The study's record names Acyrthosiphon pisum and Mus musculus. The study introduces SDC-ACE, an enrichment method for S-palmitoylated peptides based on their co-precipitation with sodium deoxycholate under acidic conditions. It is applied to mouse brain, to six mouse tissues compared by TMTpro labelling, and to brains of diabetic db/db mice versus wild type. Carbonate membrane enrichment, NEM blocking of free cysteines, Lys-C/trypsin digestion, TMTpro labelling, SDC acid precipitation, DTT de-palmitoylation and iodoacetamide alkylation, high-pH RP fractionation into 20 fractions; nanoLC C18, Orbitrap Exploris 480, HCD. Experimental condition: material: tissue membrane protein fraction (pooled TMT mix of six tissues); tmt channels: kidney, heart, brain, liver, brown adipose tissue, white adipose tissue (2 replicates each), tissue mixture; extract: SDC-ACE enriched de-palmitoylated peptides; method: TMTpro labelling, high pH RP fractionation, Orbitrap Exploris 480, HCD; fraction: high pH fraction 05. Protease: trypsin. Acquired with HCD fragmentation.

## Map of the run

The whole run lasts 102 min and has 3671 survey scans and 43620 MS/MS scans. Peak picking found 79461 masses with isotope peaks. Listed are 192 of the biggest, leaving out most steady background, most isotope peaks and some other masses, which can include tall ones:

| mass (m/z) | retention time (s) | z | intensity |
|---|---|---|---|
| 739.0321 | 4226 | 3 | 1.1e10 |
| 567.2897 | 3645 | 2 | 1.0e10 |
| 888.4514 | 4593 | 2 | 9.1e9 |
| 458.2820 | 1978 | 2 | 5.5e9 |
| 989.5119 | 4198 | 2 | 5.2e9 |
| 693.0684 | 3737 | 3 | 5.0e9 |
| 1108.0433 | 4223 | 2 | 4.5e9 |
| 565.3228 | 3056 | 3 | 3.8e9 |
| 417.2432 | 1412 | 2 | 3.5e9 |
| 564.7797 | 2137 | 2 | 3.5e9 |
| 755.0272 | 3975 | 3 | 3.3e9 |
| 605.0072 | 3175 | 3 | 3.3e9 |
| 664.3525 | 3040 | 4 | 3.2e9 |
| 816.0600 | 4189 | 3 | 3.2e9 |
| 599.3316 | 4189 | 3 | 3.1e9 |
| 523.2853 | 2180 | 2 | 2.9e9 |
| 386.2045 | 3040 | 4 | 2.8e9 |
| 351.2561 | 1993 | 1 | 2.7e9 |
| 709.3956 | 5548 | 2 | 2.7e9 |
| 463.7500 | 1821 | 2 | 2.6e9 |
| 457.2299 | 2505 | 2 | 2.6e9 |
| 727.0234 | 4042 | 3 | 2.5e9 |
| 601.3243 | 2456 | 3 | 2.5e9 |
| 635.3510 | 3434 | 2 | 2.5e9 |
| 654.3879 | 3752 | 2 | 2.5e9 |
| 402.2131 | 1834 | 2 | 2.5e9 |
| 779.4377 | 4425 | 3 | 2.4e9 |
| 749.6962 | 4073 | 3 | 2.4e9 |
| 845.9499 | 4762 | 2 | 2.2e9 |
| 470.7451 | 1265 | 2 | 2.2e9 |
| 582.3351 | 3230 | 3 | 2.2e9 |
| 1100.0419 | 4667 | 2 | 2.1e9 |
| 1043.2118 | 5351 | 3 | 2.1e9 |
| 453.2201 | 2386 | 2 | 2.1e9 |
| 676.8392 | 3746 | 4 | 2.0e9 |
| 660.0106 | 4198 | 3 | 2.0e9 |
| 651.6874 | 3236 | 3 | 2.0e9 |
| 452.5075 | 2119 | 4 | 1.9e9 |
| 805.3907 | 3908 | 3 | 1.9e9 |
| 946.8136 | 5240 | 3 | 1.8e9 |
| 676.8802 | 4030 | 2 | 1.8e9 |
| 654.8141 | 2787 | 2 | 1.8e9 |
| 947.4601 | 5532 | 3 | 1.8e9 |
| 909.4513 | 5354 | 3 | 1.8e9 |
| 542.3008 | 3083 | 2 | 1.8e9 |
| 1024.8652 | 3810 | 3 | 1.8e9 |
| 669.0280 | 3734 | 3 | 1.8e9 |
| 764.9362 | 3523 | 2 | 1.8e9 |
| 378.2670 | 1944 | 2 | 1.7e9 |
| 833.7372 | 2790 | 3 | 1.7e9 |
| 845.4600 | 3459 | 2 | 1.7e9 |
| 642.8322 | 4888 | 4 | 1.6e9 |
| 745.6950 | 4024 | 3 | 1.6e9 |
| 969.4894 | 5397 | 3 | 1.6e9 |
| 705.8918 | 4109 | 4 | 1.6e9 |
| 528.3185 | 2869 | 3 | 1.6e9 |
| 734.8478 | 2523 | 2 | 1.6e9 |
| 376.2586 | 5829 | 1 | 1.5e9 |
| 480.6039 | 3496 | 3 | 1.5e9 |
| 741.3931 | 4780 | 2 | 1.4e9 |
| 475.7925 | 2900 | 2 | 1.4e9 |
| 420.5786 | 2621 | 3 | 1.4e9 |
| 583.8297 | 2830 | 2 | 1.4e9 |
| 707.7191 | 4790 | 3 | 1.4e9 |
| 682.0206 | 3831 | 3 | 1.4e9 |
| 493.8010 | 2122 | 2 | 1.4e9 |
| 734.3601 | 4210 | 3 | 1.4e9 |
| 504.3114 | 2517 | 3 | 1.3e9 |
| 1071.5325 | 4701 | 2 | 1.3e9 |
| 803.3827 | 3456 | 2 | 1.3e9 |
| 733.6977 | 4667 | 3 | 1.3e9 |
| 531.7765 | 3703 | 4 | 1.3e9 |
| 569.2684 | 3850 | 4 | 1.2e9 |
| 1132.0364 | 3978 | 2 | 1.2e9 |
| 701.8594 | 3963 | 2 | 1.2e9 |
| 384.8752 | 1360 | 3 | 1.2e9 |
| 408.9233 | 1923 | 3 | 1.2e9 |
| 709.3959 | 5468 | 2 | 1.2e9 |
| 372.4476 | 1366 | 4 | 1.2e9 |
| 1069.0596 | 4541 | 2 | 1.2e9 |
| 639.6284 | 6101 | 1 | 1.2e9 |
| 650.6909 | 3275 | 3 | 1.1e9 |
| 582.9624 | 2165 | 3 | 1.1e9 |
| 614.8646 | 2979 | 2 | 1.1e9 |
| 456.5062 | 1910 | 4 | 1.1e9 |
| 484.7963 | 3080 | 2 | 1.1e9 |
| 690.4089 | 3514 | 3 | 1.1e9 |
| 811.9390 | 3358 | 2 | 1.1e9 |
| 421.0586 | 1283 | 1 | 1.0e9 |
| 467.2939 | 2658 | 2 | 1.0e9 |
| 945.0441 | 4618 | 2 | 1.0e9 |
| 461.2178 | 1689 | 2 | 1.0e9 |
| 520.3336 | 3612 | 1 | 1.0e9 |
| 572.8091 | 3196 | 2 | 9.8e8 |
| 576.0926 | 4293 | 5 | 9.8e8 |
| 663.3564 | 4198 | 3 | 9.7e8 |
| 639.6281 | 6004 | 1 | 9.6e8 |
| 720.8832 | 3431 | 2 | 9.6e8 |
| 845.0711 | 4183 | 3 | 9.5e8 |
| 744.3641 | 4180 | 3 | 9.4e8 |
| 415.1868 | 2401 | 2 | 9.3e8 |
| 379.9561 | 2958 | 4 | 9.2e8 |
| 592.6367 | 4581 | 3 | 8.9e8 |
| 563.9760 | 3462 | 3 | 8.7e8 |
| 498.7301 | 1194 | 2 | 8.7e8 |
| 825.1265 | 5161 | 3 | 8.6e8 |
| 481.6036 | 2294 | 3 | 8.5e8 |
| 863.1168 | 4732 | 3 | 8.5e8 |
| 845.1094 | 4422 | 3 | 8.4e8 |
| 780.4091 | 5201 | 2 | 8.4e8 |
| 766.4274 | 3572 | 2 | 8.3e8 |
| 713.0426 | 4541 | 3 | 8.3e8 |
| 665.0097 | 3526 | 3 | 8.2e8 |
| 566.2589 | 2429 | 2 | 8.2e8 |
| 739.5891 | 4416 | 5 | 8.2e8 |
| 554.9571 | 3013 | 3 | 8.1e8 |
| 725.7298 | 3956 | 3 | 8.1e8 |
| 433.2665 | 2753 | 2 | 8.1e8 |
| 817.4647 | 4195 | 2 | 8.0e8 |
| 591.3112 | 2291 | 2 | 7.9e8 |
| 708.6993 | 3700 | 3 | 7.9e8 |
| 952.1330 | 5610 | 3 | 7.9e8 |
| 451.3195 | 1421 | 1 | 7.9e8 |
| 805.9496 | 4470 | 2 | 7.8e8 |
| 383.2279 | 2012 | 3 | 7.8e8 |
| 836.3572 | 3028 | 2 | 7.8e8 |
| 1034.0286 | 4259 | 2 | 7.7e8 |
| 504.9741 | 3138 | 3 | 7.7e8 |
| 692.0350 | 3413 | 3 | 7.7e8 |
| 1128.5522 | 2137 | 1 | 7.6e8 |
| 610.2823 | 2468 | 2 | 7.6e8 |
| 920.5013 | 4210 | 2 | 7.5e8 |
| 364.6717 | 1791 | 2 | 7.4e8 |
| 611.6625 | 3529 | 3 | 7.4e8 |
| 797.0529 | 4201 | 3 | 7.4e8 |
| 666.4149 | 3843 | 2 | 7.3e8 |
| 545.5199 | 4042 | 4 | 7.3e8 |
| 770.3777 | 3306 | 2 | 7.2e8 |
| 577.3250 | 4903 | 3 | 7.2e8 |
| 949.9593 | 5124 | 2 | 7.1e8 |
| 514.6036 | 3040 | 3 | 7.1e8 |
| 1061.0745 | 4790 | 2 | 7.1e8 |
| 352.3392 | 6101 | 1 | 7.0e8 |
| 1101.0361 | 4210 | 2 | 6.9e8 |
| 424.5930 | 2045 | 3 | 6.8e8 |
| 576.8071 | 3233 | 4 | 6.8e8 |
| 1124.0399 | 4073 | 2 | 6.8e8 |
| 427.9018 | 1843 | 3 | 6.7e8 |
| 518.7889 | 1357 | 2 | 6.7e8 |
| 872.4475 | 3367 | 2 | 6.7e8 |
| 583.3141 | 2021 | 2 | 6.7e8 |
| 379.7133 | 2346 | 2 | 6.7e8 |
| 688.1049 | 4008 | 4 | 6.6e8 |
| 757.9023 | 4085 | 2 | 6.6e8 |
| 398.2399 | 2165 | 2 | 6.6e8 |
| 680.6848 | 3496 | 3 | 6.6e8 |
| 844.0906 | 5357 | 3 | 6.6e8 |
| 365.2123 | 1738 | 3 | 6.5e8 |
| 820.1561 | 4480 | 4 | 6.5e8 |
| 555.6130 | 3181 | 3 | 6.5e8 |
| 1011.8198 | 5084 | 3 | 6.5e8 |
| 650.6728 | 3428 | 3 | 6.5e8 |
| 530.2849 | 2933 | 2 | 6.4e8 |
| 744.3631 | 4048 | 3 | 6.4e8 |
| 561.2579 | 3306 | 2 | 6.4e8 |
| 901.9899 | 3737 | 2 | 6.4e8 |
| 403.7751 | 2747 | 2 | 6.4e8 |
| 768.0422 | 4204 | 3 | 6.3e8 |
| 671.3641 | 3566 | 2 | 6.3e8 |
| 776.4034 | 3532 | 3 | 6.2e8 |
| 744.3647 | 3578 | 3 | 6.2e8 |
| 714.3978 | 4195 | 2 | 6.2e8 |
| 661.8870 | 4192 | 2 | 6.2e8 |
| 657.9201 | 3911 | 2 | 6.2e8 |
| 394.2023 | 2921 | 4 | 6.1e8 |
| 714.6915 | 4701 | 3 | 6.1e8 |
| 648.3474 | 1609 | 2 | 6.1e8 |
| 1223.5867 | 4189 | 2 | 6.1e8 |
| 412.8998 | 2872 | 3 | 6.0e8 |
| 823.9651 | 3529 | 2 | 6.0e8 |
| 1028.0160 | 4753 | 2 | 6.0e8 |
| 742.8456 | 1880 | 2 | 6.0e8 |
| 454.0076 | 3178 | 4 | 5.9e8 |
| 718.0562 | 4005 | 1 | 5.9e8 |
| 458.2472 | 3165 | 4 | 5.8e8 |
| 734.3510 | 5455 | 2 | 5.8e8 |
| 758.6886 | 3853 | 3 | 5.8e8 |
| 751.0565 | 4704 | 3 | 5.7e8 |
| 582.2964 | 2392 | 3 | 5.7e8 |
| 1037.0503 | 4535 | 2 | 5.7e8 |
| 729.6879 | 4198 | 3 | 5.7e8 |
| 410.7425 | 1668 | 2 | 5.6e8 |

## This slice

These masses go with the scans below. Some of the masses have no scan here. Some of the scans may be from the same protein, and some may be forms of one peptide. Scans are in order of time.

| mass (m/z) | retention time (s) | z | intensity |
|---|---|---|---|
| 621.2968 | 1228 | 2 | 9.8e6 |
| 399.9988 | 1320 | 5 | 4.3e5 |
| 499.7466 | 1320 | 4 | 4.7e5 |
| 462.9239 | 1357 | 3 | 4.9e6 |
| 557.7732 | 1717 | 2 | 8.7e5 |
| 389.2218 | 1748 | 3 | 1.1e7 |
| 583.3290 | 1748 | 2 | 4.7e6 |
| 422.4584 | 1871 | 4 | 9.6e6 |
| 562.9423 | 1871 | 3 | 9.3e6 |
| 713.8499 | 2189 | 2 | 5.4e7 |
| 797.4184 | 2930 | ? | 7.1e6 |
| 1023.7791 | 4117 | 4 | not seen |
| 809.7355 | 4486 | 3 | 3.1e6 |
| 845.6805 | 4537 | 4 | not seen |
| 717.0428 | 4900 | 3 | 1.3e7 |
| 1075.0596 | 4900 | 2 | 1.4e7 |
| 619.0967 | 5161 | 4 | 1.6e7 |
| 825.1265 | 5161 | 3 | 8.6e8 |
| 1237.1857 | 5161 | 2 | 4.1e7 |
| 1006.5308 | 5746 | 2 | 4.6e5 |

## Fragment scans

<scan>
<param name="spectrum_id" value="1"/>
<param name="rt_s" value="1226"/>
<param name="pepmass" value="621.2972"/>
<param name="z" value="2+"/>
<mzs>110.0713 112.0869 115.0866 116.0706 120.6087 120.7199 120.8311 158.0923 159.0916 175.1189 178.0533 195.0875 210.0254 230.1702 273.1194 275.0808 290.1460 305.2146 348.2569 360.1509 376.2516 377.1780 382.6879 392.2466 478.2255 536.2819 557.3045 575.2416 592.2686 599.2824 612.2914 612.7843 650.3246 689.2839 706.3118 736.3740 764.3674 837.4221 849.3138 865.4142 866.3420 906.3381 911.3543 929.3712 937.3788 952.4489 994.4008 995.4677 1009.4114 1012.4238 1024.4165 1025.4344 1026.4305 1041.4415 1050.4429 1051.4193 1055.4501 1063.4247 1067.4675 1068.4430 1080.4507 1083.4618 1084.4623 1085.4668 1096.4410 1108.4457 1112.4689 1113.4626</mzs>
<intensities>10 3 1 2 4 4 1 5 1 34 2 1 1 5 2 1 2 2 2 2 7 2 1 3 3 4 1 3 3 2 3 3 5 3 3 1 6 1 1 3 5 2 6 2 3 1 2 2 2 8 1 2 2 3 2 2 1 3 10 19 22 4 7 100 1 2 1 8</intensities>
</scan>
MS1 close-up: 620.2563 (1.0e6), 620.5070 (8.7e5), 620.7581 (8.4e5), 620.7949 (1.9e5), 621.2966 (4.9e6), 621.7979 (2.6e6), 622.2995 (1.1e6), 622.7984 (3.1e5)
Fragment matches: 175.12 [y1], 1067.47 [b7], 376.25 [b1], 764.37 [b4], 650.32 [b3], 866.34 [y7], 158.09 [y1-NH3], 536.28 [b2], 575.24 [y5-NH3], 689.28 [y6-NH3], 706.31 [y6], 592.27 [y5], 612.78 [p-NH3++], 112.09 [R-NH3 immonium], 478.23 [y4], 612.29 [p-H2O++], 865.41 [b5], 273.12 [y2-NH3], 305.21 [tag ion], 348.26 [a1], 360.15 [y3-NH3], 1050.44 [b7-NH3], 377.18 [y3], 290.15 [y2], 736.37 [a4], 952.45 [b6], 849.31 [y7-NH3], 837.42 [a5]
Plausible peptides: {"(tmtpro)-AC(cam)NNTSDR": 0.99}

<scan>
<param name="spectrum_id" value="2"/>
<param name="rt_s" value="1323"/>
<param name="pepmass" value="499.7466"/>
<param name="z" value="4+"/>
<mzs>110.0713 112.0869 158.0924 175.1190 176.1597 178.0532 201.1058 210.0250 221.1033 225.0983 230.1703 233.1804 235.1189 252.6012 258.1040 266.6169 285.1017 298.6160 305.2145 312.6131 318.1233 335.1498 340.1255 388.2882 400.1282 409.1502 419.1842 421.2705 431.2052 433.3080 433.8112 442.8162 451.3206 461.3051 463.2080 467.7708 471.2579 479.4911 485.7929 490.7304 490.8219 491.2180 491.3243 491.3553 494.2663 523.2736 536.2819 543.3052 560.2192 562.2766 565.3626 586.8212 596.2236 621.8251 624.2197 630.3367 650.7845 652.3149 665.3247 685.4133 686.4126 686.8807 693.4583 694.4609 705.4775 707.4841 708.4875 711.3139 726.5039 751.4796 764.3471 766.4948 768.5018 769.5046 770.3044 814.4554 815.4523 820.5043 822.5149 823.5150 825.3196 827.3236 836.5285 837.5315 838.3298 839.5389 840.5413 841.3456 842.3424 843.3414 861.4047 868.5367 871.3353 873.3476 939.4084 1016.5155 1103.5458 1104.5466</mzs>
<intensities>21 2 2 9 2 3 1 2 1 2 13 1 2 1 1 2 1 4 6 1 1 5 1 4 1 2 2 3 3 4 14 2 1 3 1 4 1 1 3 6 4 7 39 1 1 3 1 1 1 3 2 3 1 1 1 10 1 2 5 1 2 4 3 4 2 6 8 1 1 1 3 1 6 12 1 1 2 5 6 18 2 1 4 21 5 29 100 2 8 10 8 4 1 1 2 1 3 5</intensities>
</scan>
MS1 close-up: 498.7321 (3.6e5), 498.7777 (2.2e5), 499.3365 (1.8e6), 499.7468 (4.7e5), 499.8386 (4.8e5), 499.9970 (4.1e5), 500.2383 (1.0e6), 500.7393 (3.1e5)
Fragment matches: 110.07 [H immonium], 630.34 [y8++], 175.12 [y1], 305.21 [tag ion], 686.88 [y9++], 421.27 [y4++], 485.79 [y5++], 586.82 [y7++], 112.09 [R-NH3 immonium], 158.09 [y1-NH3], 221.10 [b2-CH4SO], 624.22 [b5], 312.61 [b5++], 543.31 [y6++], 621.83 [y8-NH3++], 285.10 [b2], 596.22 [a5], 400.13 [b3], 560.22 [b5-CH4SO]
Plausible peptides: {"M(ox)HDSHLSSDEPK(tmtpro)HR": 0.90}

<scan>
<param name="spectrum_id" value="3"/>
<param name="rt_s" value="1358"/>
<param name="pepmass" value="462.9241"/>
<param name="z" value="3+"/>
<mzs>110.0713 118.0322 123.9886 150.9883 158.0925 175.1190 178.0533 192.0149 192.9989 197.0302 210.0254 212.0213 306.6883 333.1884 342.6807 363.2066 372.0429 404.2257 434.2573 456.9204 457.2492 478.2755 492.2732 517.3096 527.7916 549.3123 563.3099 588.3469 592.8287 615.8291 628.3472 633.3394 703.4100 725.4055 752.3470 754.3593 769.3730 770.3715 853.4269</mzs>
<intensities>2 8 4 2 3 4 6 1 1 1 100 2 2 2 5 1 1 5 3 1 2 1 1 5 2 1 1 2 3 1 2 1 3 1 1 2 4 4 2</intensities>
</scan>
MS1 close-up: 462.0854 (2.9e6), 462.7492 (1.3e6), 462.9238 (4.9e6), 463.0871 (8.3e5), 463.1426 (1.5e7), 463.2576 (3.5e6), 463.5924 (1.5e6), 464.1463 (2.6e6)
Fragment matches: 404.23 [y4], 342.68 [b6++], 517.31 [y5], 175.12 [y1], 158.09 [a2], 703.41 [y7], 592.83 [y11-NH3++], 527.79 [b10++], 628.35 [y12-NH3++], 457.25 [p-NH3+++], 754.36 [b7-NH3], 333.19 [y3], 853.43 [b8-NH3], 456.92 [p-H2O+++], 563.31 [b11++], 492.27 [b9++]
Plausible peptides: {"NAARRDSVLAASR": 0.99}

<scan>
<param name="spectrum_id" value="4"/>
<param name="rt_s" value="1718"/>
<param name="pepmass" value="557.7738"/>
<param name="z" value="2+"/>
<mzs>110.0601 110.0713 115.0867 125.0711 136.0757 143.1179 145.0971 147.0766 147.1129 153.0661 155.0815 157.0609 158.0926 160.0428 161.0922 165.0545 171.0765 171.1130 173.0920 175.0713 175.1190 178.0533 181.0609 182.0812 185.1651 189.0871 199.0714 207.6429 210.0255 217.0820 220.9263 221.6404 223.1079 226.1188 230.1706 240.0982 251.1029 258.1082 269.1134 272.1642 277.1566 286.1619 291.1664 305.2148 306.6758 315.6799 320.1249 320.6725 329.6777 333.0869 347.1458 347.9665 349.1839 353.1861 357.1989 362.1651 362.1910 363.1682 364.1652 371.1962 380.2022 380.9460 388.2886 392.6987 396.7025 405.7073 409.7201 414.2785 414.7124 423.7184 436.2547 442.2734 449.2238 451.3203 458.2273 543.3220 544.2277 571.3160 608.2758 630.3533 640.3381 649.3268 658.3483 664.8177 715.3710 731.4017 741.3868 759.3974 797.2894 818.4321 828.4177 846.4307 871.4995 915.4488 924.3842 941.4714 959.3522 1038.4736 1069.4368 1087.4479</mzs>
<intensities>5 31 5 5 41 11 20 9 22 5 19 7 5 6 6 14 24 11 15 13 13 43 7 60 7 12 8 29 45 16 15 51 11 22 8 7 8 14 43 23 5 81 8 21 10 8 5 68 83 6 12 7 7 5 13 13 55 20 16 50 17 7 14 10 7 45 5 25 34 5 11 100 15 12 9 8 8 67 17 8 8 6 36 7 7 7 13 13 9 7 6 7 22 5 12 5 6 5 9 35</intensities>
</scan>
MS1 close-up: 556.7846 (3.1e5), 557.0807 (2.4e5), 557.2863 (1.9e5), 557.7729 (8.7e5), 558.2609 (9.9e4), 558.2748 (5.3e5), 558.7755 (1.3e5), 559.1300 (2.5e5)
Fragment matches: 442.27 [b1], 571.32 [b2], 182.08 [y1], 371.20 [b4-H2O++], 269.11 [y2], 136.08 [Y immonium], 658.35 [b3], 414.71 [b5-H2O++], 110.07 [H immonium], 414.28 [a1], 305.21 [tag ion], 380.20 [b4++], 759.40 [b4], 741.39 [b4-H2O], 458.23 [b6-H2O++], 640.34 [b3-H2O], 544.23 [y5], 251.10 [y2-H2O], 543.32 [a2], 630.35 [a3], 846.43 [b5], 731.40 [a4], 818.43 [a5], 828.42 [b5-H2O], 915.45 [b6-H2O], 423.72 [b5++]
Plausible peptides: {"(tmtpro)-HESTSSY": 0.99}

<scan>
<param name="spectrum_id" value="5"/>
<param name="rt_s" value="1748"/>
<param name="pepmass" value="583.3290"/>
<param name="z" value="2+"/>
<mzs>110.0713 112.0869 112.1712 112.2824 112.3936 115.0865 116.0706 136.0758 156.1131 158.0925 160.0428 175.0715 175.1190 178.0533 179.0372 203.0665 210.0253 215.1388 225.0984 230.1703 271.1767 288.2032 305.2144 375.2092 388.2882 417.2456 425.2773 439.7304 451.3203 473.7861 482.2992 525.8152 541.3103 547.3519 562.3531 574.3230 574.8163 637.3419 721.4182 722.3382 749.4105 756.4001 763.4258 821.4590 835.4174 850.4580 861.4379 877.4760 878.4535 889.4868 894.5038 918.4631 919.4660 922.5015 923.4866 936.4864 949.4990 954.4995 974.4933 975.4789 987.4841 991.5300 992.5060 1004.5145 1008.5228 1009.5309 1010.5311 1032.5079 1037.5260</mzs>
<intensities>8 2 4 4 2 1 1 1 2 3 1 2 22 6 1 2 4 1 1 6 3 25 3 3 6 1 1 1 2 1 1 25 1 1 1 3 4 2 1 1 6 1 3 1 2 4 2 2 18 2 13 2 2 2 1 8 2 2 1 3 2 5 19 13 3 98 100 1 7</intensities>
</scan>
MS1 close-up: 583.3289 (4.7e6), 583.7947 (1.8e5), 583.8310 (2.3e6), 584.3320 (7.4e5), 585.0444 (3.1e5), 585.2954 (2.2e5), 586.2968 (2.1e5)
Fragment matches: 288.20 [y2], 525.82 [y6++], 175.12 [y1], 878.45 [b5], 749.41 [b4], 991.53 [b6], 850.46 [a5], 574.82 [p-NH3++], 305.21 [tag ion], 763.43 [internal SNK(tmtpro)E], 158.09 [y1-NH3], 574.32 [p-H2O++], 271.18 [y2-NH3], 375.21 [b4++], 112.09 [R-NH3 immonium], 203.07 [b2], 175.07 [a2], 439.73 [b5++], 721.42 [a4], 417.25 [y3], 482.30 [y5++], 473.79 [y5-NH3++], 425.28 [y4++]
Plausible peptides: {"DSNK(tmtpro)EIR": 0.99}

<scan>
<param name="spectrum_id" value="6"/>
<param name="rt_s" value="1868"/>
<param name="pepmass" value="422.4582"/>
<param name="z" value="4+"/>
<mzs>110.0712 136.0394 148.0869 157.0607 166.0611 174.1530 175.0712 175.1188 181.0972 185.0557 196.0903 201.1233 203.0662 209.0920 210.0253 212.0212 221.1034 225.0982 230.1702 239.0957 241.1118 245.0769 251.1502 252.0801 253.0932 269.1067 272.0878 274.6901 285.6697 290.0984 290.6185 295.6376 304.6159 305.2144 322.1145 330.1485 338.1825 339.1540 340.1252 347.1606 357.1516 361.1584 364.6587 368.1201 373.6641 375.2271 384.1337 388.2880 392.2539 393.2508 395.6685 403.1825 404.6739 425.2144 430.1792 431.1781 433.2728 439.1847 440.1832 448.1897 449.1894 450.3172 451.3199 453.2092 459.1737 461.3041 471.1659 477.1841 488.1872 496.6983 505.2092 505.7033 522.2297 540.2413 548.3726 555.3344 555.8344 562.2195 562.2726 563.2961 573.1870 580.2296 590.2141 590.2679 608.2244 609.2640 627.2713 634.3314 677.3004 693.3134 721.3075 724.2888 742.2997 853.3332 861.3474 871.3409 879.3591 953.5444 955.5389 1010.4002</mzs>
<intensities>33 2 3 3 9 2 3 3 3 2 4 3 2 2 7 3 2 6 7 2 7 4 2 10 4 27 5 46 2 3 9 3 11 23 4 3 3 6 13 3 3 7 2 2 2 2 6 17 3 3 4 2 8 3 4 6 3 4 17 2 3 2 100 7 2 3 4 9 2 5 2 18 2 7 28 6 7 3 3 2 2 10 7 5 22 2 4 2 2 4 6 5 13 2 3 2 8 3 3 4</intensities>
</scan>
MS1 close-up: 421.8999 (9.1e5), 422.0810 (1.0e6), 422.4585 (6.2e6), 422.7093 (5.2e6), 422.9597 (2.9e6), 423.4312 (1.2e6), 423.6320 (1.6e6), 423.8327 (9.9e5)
Fragment matches: 451.32 [y1], 274.69 [y2++], 110.07 [H immonium], 548.37 [y2], 269.11 [b2], 305.21 [tag ion], 608.22 [b5], 505.70 [b9++], 340.13 [internal HDS], 304.62 [b5++], 580.23 [a5], 477.18 [internal HDSH], 404.67 [b7++], 590.21 [b5-H2O], 361.16 [b6++], 453.21 [internal DSHL], 225.10 [internal SH], 721.31 [b6], 384.13 [b3], 272.09 [internal SSD-H2O], 496.70 [b9-H2O++], 253.09 [internal HD], 322.11 [internal HDS-H2O], 395.67 [b7-H2O++], 1010.40 [b9], 245.08 [internal DE], 471.17 [b4], 439.18 [b8-H2O++], 693.31 [a6], 157.06 [internal SS-H2O], 290.10 [internal SSD], 338.18 [internal SHL], 175.07 [internal SS], 201.12 [internal LS], 425.21 [internal SHLS], 448.19 [b8++], 251.15 [internal HL], 203.07 [internal DS], 185.06 [internal DS-H2O], 403.18 [internal LSSD]
Plausible peptides: {"MHDSHLSSDEPK(tmtpro)": 0.99}

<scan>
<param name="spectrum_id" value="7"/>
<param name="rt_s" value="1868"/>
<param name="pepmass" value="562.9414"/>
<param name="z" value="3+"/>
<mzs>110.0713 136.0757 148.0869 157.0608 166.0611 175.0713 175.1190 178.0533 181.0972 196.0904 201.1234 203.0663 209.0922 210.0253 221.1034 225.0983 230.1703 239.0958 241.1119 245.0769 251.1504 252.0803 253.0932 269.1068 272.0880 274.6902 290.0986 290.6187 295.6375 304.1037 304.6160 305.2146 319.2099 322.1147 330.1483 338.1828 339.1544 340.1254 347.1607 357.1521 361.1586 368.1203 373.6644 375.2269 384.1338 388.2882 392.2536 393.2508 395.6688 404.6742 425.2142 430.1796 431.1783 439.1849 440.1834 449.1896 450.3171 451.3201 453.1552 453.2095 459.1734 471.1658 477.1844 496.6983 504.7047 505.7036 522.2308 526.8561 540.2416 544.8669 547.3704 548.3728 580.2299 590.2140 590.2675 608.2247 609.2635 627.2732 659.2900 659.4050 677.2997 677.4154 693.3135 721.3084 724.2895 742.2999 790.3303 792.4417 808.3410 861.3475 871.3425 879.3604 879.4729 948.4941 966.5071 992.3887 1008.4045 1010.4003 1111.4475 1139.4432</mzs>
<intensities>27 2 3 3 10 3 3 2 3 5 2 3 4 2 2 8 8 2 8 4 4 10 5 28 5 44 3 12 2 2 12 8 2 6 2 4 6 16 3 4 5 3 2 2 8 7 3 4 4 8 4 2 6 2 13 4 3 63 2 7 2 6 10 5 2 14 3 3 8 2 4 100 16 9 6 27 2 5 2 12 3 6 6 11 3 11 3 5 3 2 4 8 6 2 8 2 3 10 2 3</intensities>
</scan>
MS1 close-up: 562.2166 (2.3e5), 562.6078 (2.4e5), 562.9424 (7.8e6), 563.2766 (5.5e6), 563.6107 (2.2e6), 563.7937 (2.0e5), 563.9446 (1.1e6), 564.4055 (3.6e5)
Same neutral mass as scan 6, at another charge and at about the same time. The peaks in common include that scan's b6, b6++, b7++, b9, b9++, y1, y2 and y2++.
Fragment matches: 548.37 [y2], 451.32 [y1], 274.69 [y2++], 269.11 [b2], 110.07 [H immonium], 608.22 [b5], 340.13 [internal HDS], 580.23 [a5], 505.70 [b9++], 659.41 [y3-H2O], 304.62 [b5++], 721.31 [b6], 1010.40 [b9], 477.18 [internal HDSH], 590.21 [b5-H2O], 966.51 [y6], 384.13 [b3], 225.10 [internal SH], 305.21 [tag ion], 241.11 [a2], 404.67 [b7++], 453.21 [internal DSHL], 322.11 [internal HDS-H2O], 471.17 [b4], 693.31 [a6], 879.47 [y5], 677.42 [y3], 253.09 [internal HD], 361.16 [b6++], 792.44 [y4], 272.09 [internal SSD-H2O], 496.70 [b9-H2O++], 245.08 [internal DE], 395.67 [b7-H2O++], 338.18 [internal SHL], 425.21 [internal SHLS], 251.15 [internal HL], 290.10 [internal SSD], 808.34 [b7], 203.07 [internal DS], 1139.44 [b10], 790.33 [b7-H2O], 175.07 [internal SS], 157.06 [internal SS-H2O], 992.39 [b9-H2O], 201.12 [internal LS], 948.49 [y6-H2O], 453.16 [b4-H2O], 439.18 [b8-H2O++], 1111.45 [a10]
Plausible peptides: {"MHDSHLSSDEPK(tmtpro)": 0.99}

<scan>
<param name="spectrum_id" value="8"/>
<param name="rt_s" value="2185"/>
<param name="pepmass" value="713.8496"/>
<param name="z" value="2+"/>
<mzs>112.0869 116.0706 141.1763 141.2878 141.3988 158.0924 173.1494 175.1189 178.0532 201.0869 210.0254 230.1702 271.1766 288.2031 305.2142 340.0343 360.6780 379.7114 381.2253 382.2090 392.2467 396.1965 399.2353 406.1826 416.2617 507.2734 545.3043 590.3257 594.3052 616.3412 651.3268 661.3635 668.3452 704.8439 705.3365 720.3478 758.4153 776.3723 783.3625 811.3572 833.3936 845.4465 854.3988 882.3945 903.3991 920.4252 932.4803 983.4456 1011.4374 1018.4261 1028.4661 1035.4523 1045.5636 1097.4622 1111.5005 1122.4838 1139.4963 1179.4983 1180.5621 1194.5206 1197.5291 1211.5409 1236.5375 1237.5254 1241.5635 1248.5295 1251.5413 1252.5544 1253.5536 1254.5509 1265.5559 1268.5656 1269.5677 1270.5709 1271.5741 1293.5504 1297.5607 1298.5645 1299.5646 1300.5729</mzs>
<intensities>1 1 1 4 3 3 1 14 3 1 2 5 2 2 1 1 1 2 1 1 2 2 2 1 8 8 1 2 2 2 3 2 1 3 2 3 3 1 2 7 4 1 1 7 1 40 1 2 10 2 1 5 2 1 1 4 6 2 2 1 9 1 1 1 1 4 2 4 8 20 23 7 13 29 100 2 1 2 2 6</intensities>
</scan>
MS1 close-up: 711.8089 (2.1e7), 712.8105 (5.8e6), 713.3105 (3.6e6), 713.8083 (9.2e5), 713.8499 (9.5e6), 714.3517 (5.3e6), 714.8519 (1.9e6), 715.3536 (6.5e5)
Fragment matches: 920.43 [y8], 175.12 [y1], 1011.44 [b7], 507.27 [b2], 416.26 [y3], 811.36 [b5], 882.39 [b6], 1139.50 [b8], 1035.45 [y9], 833.39 [y7], 651.33 [b4], 158.09 [y1-NH3], 704.84 [p-H2O++], 392.25 [b1], 616.34 [y5], 783.36 [a5], 271.18 [y2-NH3], 594.31 [b3], 705.34 [p-NH3++], 288.20 [y2], 983.45 [a7], 399.24 [y3-NH3], 1018.43 [y9-NH3], 305.21 [tag ion], 112.09 [R-NH3 immonium], 854.40 [a6], 545.30 [y4], 776.37 [y6], 1111.50 [a8], 903.40 [y8-NH3]
Plausible peptides: {"(tmtpro)-SDSGC(cam)AEQLR": 0.99}

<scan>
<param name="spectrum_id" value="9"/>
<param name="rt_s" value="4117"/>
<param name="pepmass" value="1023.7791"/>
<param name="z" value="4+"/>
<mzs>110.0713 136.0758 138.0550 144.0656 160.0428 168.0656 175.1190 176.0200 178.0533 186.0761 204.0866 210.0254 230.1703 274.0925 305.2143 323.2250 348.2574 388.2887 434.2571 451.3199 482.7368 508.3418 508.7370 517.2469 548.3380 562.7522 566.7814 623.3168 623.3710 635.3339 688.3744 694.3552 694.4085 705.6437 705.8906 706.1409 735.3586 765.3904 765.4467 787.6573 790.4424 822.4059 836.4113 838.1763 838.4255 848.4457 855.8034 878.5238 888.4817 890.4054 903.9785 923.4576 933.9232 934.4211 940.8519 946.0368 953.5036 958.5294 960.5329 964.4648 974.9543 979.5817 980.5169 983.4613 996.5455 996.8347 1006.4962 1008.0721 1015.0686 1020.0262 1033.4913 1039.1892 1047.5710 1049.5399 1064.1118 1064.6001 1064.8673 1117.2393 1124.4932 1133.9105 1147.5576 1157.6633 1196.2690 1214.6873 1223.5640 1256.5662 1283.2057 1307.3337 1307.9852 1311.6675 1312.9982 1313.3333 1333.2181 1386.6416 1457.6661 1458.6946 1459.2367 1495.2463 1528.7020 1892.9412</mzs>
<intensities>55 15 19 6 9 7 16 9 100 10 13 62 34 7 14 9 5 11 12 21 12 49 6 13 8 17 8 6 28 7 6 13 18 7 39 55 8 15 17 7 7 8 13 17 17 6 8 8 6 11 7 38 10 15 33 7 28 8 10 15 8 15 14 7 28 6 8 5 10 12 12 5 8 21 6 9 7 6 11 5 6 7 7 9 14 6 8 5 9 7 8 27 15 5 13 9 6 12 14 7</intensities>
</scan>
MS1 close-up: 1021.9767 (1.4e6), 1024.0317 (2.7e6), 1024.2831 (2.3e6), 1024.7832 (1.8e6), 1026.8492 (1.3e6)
Fragment matches: 110.07 [H immonium], 508.34 [y2], 623.37 [y3], 451.32 [y1], 694.41 [y4], 765.45 [y5], 934.42 [b14++ 13C], 964.46 [b6], 136.08 [Y immonium], 979.58 [y7], 305.21 [tag ion], 1223.56 [b8], 1528.70 [b11], 1457.67 [b10], 836.41 [b5], 434.26 [b1], 890.41 [b13++], 1124.49 [b7], 933.92 [b14++], 974.95 [b15-NH3++], 878.52 [y6], 983.46 [b15++], 635.33 [b3], 1064.11 [y14++], 1386.64 [b9]
Plausible peptides: {"(tmtpro)-ESNSNQC(cam)VYAAHNSVVIDEC(cam)K(tmtpro)VTLAAN(deam)GK(tmtpro)": 0.99}

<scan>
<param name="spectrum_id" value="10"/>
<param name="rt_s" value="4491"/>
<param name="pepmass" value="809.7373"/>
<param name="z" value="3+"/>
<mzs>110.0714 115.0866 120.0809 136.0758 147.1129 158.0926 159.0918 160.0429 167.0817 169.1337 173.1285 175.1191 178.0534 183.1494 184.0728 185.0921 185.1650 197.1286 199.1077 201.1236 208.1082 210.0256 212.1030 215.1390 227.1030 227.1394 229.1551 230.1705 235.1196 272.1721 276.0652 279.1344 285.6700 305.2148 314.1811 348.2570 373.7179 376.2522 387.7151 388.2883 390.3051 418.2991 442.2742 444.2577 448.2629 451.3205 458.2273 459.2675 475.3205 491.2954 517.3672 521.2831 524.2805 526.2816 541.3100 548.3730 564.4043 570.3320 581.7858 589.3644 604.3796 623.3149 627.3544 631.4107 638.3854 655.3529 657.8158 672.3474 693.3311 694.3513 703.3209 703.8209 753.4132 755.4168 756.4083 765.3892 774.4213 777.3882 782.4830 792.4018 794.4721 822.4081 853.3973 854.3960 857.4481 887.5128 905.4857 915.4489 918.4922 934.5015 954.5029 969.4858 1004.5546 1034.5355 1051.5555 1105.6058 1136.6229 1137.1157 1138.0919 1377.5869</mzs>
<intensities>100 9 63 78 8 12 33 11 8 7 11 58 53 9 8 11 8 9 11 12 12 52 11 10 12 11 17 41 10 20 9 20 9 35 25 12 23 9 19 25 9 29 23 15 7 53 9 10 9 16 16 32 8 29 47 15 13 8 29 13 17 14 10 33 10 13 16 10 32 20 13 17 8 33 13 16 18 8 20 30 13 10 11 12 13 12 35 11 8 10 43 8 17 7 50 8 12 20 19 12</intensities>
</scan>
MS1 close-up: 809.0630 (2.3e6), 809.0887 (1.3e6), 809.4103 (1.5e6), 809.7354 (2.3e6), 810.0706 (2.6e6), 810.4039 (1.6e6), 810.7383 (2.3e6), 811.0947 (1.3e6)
Fragment matches: 110.07 [H immonium], 120.08 [F immonium], 175.12 [y1], 905.49 [y8], 305.21 [tag ion], 693.33 [y6], 521.28 [y4], 792.40 [y7], 581.79 [b7++], 314.18 [b3++], 442.27 [b1], 387.72 [b4++], 774.42 [b4], 1004.55 [y9], 703.82 [b9-H2O++ 13C], 444.26 [b5++], 756.41 [b4-H2O], 703.32 [b9-H2O++], 158.09 [y1-NH3], 887.51 [b5], 627.35 [b3], 285.67 [b2++], 1105.61 [y10], 570.33 [b2]
Plausible peptides: {"(tmtpro)-HQGFLC(cam)DC(cam)TVLVGDAQFR": 0.99}

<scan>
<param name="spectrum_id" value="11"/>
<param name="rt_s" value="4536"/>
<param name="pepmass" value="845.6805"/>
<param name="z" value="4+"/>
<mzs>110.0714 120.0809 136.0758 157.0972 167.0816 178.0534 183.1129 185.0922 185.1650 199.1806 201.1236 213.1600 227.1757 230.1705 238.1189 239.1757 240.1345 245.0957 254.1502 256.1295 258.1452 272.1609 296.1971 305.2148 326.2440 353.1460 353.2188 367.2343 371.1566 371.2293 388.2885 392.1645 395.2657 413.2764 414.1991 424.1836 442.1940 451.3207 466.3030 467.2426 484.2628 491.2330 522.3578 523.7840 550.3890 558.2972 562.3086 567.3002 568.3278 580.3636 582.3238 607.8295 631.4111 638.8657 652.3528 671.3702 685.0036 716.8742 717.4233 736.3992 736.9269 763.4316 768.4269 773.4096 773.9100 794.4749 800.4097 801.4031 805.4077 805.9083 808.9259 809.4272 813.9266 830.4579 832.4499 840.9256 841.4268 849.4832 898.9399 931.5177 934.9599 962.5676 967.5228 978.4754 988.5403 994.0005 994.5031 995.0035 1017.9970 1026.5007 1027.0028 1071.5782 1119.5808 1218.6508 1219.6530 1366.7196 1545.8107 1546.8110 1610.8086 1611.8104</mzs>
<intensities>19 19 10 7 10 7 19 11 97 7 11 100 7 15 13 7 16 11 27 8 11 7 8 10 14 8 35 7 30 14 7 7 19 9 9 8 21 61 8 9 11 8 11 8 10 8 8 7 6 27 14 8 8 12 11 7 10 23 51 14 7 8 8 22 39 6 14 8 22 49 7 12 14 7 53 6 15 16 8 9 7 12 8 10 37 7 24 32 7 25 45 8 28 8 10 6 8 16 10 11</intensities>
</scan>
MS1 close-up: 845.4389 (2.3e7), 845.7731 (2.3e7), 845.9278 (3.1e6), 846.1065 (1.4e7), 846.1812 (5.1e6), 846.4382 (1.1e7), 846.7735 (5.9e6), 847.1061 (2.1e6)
Fragment matches: 451.32 [y1], 773.91 [b11++ 13C], 716.87 [b10++], 773.41 [b11++], 120.08 [F immonium], 110.07 [H immonium], 841.43 [p-NH3++++], 652.35 [b9++], 136.08 [Y immonium], 305.21 [tag ion], 550.39 [y2], 467.24 [b5++], 558.30 [b7-H2O++], 562.31 [y7++], 523.78 [b6++], 607.83 [b8-H2O++], 567.30 [b7++]
Plausible peptides: {"(tmtpro)-AYHEQLSVAEITSSC(cam)FEPNSQM(ox)VK(tmtpro)": 0.90}

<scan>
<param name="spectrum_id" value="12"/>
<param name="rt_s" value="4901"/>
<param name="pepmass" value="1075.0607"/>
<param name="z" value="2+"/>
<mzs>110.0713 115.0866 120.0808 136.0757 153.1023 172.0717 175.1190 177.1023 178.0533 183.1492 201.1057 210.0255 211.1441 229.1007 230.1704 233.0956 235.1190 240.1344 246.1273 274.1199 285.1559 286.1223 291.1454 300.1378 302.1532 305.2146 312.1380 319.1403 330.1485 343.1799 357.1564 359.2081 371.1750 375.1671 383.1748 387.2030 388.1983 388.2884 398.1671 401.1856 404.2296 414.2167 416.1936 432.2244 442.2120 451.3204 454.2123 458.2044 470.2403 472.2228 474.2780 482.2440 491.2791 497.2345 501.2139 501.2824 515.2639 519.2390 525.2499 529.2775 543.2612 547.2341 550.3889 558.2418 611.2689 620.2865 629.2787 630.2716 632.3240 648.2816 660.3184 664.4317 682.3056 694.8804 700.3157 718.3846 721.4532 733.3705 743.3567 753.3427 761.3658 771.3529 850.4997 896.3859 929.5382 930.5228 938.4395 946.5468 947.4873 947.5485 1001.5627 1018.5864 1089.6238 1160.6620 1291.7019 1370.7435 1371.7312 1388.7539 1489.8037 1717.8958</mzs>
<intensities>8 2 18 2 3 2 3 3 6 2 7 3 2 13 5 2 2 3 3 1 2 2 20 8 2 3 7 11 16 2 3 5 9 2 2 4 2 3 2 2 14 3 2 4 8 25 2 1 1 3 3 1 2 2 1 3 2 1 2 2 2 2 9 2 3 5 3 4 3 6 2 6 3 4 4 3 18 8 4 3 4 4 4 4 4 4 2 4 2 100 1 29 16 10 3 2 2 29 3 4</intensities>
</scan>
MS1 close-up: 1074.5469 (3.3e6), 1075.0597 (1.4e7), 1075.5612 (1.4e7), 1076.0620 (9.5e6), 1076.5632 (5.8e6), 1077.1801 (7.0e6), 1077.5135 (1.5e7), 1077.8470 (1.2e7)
Fragment matches: 947.55 [y6], 1388.75 [y11], 1018.59 [y7], 451.32 [y1], 291.15 [a4], 120.08 [F immonium], 721.45 [y4], 330.15 [internal PMT], 1089.62 [y8], 404.23 [a5], 229.10 [internal PM], 319.14 [b4], 1160.66 [y9], 550.39 [y2], 371.18 [internal PMAA], 300.14 [internal PMA], 733.37 [a8], 442.21 [internal PMAAA], 201.11 [internal PM-CO], 312.14 [internal PMT-H2O], 664.43 [y3], 743.36 [b8-H2O], 761.37 [b8], 1717.90 [y14], 850.50 [y5], 432.22 [b5], 930.52 [y6-NH3], 929.54 [y6-H2O], 694.88 [y11++], 1489.80 [y12], 629.28 [internal PMTPMA], 632.32 [a7], 305.21 [tag ion], 414.22 [b5-H2O], 1291.70 [y10], 501.28 [a6], 240.13 [internal AAP], 401.19 [internal TPMA], 558.24 [internal PMTPM], 1371.73 [y11-NH3], 497.23 [internal PEGNV], 172.07 [b3], 233.10 [internal MT], 183.15 [internal LP-CO], 660.32 [b7], 1370.74 [y11-H2O], 529.28 [b6], 211.14 [internal LP], 398.17 [internal PEGN], 1001.56 [y7-NH3], 274.12 [internal MAA]
Plausible peptides: {"GGGFLPMTPMAAAPEGNVK(tmtpro)": 0.99}

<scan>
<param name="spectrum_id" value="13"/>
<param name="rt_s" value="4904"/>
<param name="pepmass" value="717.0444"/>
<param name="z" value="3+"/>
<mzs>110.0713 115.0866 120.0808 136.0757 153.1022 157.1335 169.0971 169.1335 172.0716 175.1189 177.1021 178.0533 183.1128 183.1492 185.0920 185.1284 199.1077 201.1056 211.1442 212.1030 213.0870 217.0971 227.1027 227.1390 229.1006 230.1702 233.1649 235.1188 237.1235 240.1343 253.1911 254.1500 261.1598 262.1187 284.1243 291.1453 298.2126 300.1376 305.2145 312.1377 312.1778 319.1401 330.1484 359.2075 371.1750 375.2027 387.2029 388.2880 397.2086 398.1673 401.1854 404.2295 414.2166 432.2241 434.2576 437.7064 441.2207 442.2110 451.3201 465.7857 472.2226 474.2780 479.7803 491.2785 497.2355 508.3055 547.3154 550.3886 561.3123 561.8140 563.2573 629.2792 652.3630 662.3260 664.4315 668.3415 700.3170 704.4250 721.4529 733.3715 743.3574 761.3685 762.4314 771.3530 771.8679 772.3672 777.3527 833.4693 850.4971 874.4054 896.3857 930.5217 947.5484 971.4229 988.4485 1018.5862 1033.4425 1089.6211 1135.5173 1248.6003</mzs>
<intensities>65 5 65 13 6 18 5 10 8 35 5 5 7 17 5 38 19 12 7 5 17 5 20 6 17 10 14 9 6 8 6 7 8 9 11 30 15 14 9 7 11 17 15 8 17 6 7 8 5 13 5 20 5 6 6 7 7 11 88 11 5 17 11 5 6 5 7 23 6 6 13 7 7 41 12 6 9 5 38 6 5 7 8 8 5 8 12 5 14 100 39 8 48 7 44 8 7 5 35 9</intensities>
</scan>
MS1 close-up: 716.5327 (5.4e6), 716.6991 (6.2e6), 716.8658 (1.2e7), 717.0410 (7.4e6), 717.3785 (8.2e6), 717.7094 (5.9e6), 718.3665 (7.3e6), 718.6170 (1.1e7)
The same neutral mass as scan 12, at another charge and at about the same time. The peaks in common include that scan's y1, y2, y3, y4, y5, y6, y7 and y8.
Fragment matches: 451.32 [y1], 120.08 [F immonium], 947.55 [y6], 721.45 [y4], 291.15 [a4], 550.39 [y2], 404.23 [a5], 474.28 [y6++], 371.18 [internal PMAA], 319.14 [b4], 330.15 [internal PMT], 300.14 [internal PMA], 850.50 [y5], 398.17 [internal PEGN], 664.43 [y3], 284.12 [internal PEG], 442.21 [internal PMAAA], 262.12 [internal GGF], 305.21 [tag ion], 930.52 [y6-NH3], 1018.59 [y7], 240.13 [internal AAP], 172.07 [b3], 312.14 [internal PMT-H2O], 761.37 [b8], 629.28 [internal PMTPMA], 432.22 [b5], 375.20 [internal GGFL], 497.24 [internal PEGNV], 733.37 [a8], 704.43 [y4-NH3], 414.22 [b5-H2O], 1089.62 [y8], 743.36 [b8-H2O], 833.47 [y5-NH3], 401.19 [internal TPMA]
Plausible peptides: {"GGGFLPMTPMAAAPEGNVK(tmtpro)": 0.99}

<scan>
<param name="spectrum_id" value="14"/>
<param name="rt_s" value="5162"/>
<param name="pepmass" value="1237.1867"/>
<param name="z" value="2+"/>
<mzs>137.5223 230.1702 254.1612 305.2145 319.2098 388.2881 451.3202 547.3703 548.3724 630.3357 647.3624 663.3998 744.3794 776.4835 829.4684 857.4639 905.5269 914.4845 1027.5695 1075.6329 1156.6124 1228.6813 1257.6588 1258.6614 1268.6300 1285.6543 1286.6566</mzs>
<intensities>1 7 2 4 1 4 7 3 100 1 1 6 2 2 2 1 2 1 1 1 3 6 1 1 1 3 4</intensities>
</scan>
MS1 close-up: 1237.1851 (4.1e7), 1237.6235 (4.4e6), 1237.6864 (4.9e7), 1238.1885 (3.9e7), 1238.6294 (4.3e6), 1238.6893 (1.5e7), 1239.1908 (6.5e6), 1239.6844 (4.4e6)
Fragment matches: 548.37 [y2], 451.32 [y1], 1228.68 [p-NH3++], 663.40 [y3], 305.21 [tag ion], 1286.66 [b11 13C], 1156.61 [b10], 1285.65 [b11], 776.48 [y4], 905.53 [y5], 829.47 [a7], 254.16 [b2], 744.38 [b6], 1075.63 [y7], 857.46 [b7], 630.34 [b5], 1258.66 [a11 13C], 1027.57 [b9], 914.48 [b8], 1268.63 [b11-NH3], 1257.66 [a11]
Plausible peptides: {"RPFTQNLGLEELGIELDPK(tmtpro)": 0.99}

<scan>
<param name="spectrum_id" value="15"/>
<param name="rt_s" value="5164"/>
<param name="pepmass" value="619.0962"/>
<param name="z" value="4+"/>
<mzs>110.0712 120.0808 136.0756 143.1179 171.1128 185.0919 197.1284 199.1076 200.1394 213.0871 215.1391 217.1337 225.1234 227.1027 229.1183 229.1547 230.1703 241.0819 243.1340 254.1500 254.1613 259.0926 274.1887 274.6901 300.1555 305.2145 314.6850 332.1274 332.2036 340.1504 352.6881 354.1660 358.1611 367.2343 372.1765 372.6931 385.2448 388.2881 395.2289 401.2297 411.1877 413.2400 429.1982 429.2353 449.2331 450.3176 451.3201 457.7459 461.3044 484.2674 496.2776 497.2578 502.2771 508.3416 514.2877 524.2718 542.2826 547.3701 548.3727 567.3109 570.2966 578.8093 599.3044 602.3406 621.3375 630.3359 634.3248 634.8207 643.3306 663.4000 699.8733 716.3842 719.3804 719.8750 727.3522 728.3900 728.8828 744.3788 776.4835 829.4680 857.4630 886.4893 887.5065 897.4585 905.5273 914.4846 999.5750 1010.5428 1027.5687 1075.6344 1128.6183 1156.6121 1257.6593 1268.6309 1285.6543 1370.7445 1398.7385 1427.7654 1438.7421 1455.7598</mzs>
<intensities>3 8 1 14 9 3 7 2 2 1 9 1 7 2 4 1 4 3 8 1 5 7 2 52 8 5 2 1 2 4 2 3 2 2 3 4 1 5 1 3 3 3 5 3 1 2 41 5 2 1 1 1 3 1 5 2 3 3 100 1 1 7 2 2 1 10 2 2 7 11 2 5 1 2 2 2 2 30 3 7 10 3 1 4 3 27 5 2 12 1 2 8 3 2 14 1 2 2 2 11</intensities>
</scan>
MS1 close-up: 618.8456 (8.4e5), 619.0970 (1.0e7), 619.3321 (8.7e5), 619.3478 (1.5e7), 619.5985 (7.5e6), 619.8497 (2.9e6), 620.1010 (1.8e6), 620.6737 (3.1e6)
The same neutral mass as scan 14, in a different charge state and at about the same time. Recurring here: scan 14's b10, b11, y1, y2, y3, y4, y5 and y7.
Fragment matches: 548.37 [y2], 274.69 [y2++], 451.32 [y1], 744.38 [b6], 914.48 [b8], 143.12 [internal LG-CO], 1285.65 [b11], 1027.57 [b9], 663.40 [y3], 1455.76 [b13], 630.34 [b5], 857.46 [b7], 171.11 [internal LG], 215.14 [internal LE-CO], 1156.61 [b10], 300.16 [internal GLE], 120.08 [F immonium], 243.13 [internal LE], 643.33 [b11++], 829.47 [a7], 225.12 [internal LE-H2O], 259.09 [internal EE], 578.81 [b10++], 999.58 [a9], 716.38 [a6], 514.29 [b9++], 457.75 [b8++], 254.16 [b2], 305.21 [tag ion], 429.20 [internal GLEE], 229.12 [internal LD], 897.46 [b8-NH3], 372.69 [b6++], 340.15 [internal ELD-H2O], 776.48 [y4], 1257.66 [a11], 372.18 [internal LEE], 502.28 [b4], 401.23 [b3], 354.17 [internal LEE-H2O], 905.53 [y5], 413.24 [internal LGLE], 429.24 [b7++], 185.09 [internal DP-CO], 241.08 [internal EE-H2O], 886.49 [a8], 634.82 [b11-NH3++], 332.20 [y3++], 1128.62 [a10], 1398.74 [b12], 728.39 [b13++], 358.16 [internal ELD], 1268.63 [b11-NH3], 1010.54 [b9-NH3], 719.88 [b13-NH3++], 727.35 [b6-NH3], 602.34 [a5], 634.32 [b11-H2O++], 1438.74 [b13-NH3], 1427.77 [a13], 699.87 [b12++], 1370.74 [a12], 570.30 [b10-NH3++], 484.27 [b4-H2O], 719.38 [b13-H2O++], 449.23 [b8-NH3++], 1075.63 [y7], 213.09 [internal DP]
Plausible peptides: {"RPFTQNLGLEELGIELDPK(tmtpro)": 0.99}

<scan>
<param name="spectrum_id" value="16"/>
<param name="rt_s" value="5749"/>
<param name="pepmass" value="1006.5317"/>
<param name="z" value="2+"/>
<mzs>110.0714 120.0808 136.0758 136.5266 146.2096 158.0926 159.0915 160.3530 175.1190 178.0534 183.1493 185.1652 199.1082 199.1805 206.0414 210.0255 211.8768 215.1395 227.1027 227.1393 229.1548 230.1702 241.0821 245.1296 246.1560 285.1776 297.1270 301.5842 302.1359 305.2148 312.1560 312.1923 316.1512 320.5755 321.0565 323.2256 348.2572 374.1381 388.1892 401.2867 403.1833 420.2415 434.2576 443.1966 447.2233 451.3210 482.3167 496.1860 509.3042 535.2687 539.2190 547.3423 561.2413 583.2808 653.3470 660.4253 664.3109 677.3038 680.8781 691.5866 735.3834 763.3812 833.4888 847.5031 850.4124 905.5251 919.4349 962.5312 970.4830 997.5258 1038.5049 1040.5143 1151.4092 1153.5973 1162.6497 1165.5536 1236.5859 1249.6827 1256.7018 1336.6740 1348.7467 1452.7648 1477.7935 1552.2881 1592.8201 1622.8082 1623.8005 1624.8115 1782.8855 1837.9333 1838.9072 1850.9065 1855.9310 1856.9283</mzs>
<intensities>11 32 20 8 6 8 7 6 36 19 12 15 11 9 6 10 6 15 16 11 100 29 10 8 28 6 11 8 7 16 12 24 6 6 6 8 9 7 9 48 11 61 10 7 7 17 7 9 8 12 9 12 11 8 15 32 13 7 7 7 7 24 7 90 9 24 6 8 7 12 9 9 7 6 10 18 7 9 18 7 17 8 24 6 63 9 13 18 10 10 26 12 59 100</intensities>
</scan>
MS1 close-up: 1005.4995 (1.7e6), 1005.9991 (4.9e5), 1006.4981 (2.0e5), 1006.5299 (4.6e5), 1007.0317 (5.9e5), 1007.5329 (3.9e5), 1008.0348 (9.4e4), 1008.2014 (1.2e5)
Fragment matches: 847.50 [y7], 1592.82 [y14], 420.24 [b1], 401.29 [y3], 175.12 [y1], 120.08 [F immonium], 1477.79 [y13], 763.38 [b4], 1165.55 [b8], 1348.75 [y12], 305.21 [tag ion], 664.31 [b3], 997.53 [p-H2O++], 535.27 [b2], 403.18 [internal EVSS], 1837.93 [b14], 1162.65 [y10], 850.41 [b5], 1249.68 [y11], 158.09 [y1-NH3], 962.53 [y8], 447.22 [internal LDAF], 735.38 [a4], 1236.59 [b9], 316.15 [internal EVS], 919.43 [b6-H2O]
Plausible peptides: {"(tmtpro)-N(deam)DEVSSLDAFLDLIR": 0.99}

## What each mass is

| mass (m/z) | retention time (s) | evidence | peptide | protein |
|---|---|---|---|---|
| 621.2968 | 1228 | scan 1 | (tmtpro)-AC(cam)NNTSDR | Itpr1 |
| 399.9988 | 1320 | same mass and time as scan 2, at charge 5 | M(ox)HDSHLSSDEPK(tmtpro)HR | Slc1a2 |
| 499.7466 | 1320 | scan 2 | M(ox)HDSHLSSDEPK(tmtpro)HR | Slc1a2 |
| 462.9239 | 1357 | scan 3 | NAARRDSVLAASR | Itpr1 |
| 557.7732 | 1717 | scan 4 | (tmtpro)-HESTSSY | Itpr1 |
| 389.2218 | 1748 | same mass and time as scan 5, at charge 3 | DSNK(tmtpro)EIR | Itpr1 |
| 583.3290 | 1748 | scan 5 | DSNK(tmtpro)EIR | Itpr1 |
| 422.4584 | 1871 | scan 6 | MHDSHLSSDEPK(tmtpro) | Slc1a2 |
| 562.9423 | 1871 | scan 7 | MHDSHLSSDEPK(tmtpro) | Slc1a2 |
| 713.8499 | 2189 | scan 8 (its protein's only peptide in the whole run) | (tmtpro)-SDSGC(cam)AEQLR | Atp11b (rests on one peptide) |
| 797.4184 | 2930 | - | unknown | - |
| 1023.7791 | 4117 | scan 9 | (tmtpro)-ESNSNQC(cam)VYAAHNSVVIDEC(cam)K(tmtpro)VTLAAN(deam)GK(tmtpro) | Slc1a2 |
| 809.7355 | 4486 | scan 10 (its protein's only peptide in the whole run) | (tmtpro)-HQGFLC(cam)DC(cam)TVLVGDAQFR | Zbtb18 (rests on one peptide) |
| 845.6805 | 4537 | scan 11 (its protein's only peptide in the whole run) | (tmtpro)-AYHEQLSVAEITSSC(cam)FEPNSQM(ox)VK(tmtpro) | Tuba8 (rests on one peptide) |
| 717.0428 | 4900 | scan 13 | GGGFLPMTPMAAAPEGNVK(tmtpro) | Itpr1 |
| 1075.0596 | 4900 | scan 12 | GGGFLPMTPMAAAPEGNVK(tmtpro) | Itpr1 |
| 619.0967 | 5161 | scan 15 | RPFTQNLGLEELGIELDPK(tmtpro) | Dld |
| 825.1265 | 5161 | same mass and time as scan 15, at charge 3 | RPFTQNLGLEELGIELDPK(tmtpro) | Dld |
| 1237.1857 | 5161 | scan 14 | RPFTQNLGLEELGIELDPK(tmtpro) | Dld |
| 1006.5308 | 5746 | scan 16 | (tmtpro)-N(deam)DEVSSLDAFLDLIR | Slc1a2 |

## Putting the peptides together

- Scans 1, 3, 4, 5, 12 and 13: 5 peptides of Inositol 1,4,5-trisphosphate-gated calcium channel ITPR1 (Itpr1, P11881). These scans cover residues 702-708, 938-956, 1165-1171, 1460-1467 and 1582-1594 of its 2749 residues.
- Scans 2, 6, 7, 9 and 16: 4 peptides of Excitatory amino acid transporter 2 (Slc1a2, P43006). These scans cover residues 18-31, 159-173 and 529-557 of its 572 residues.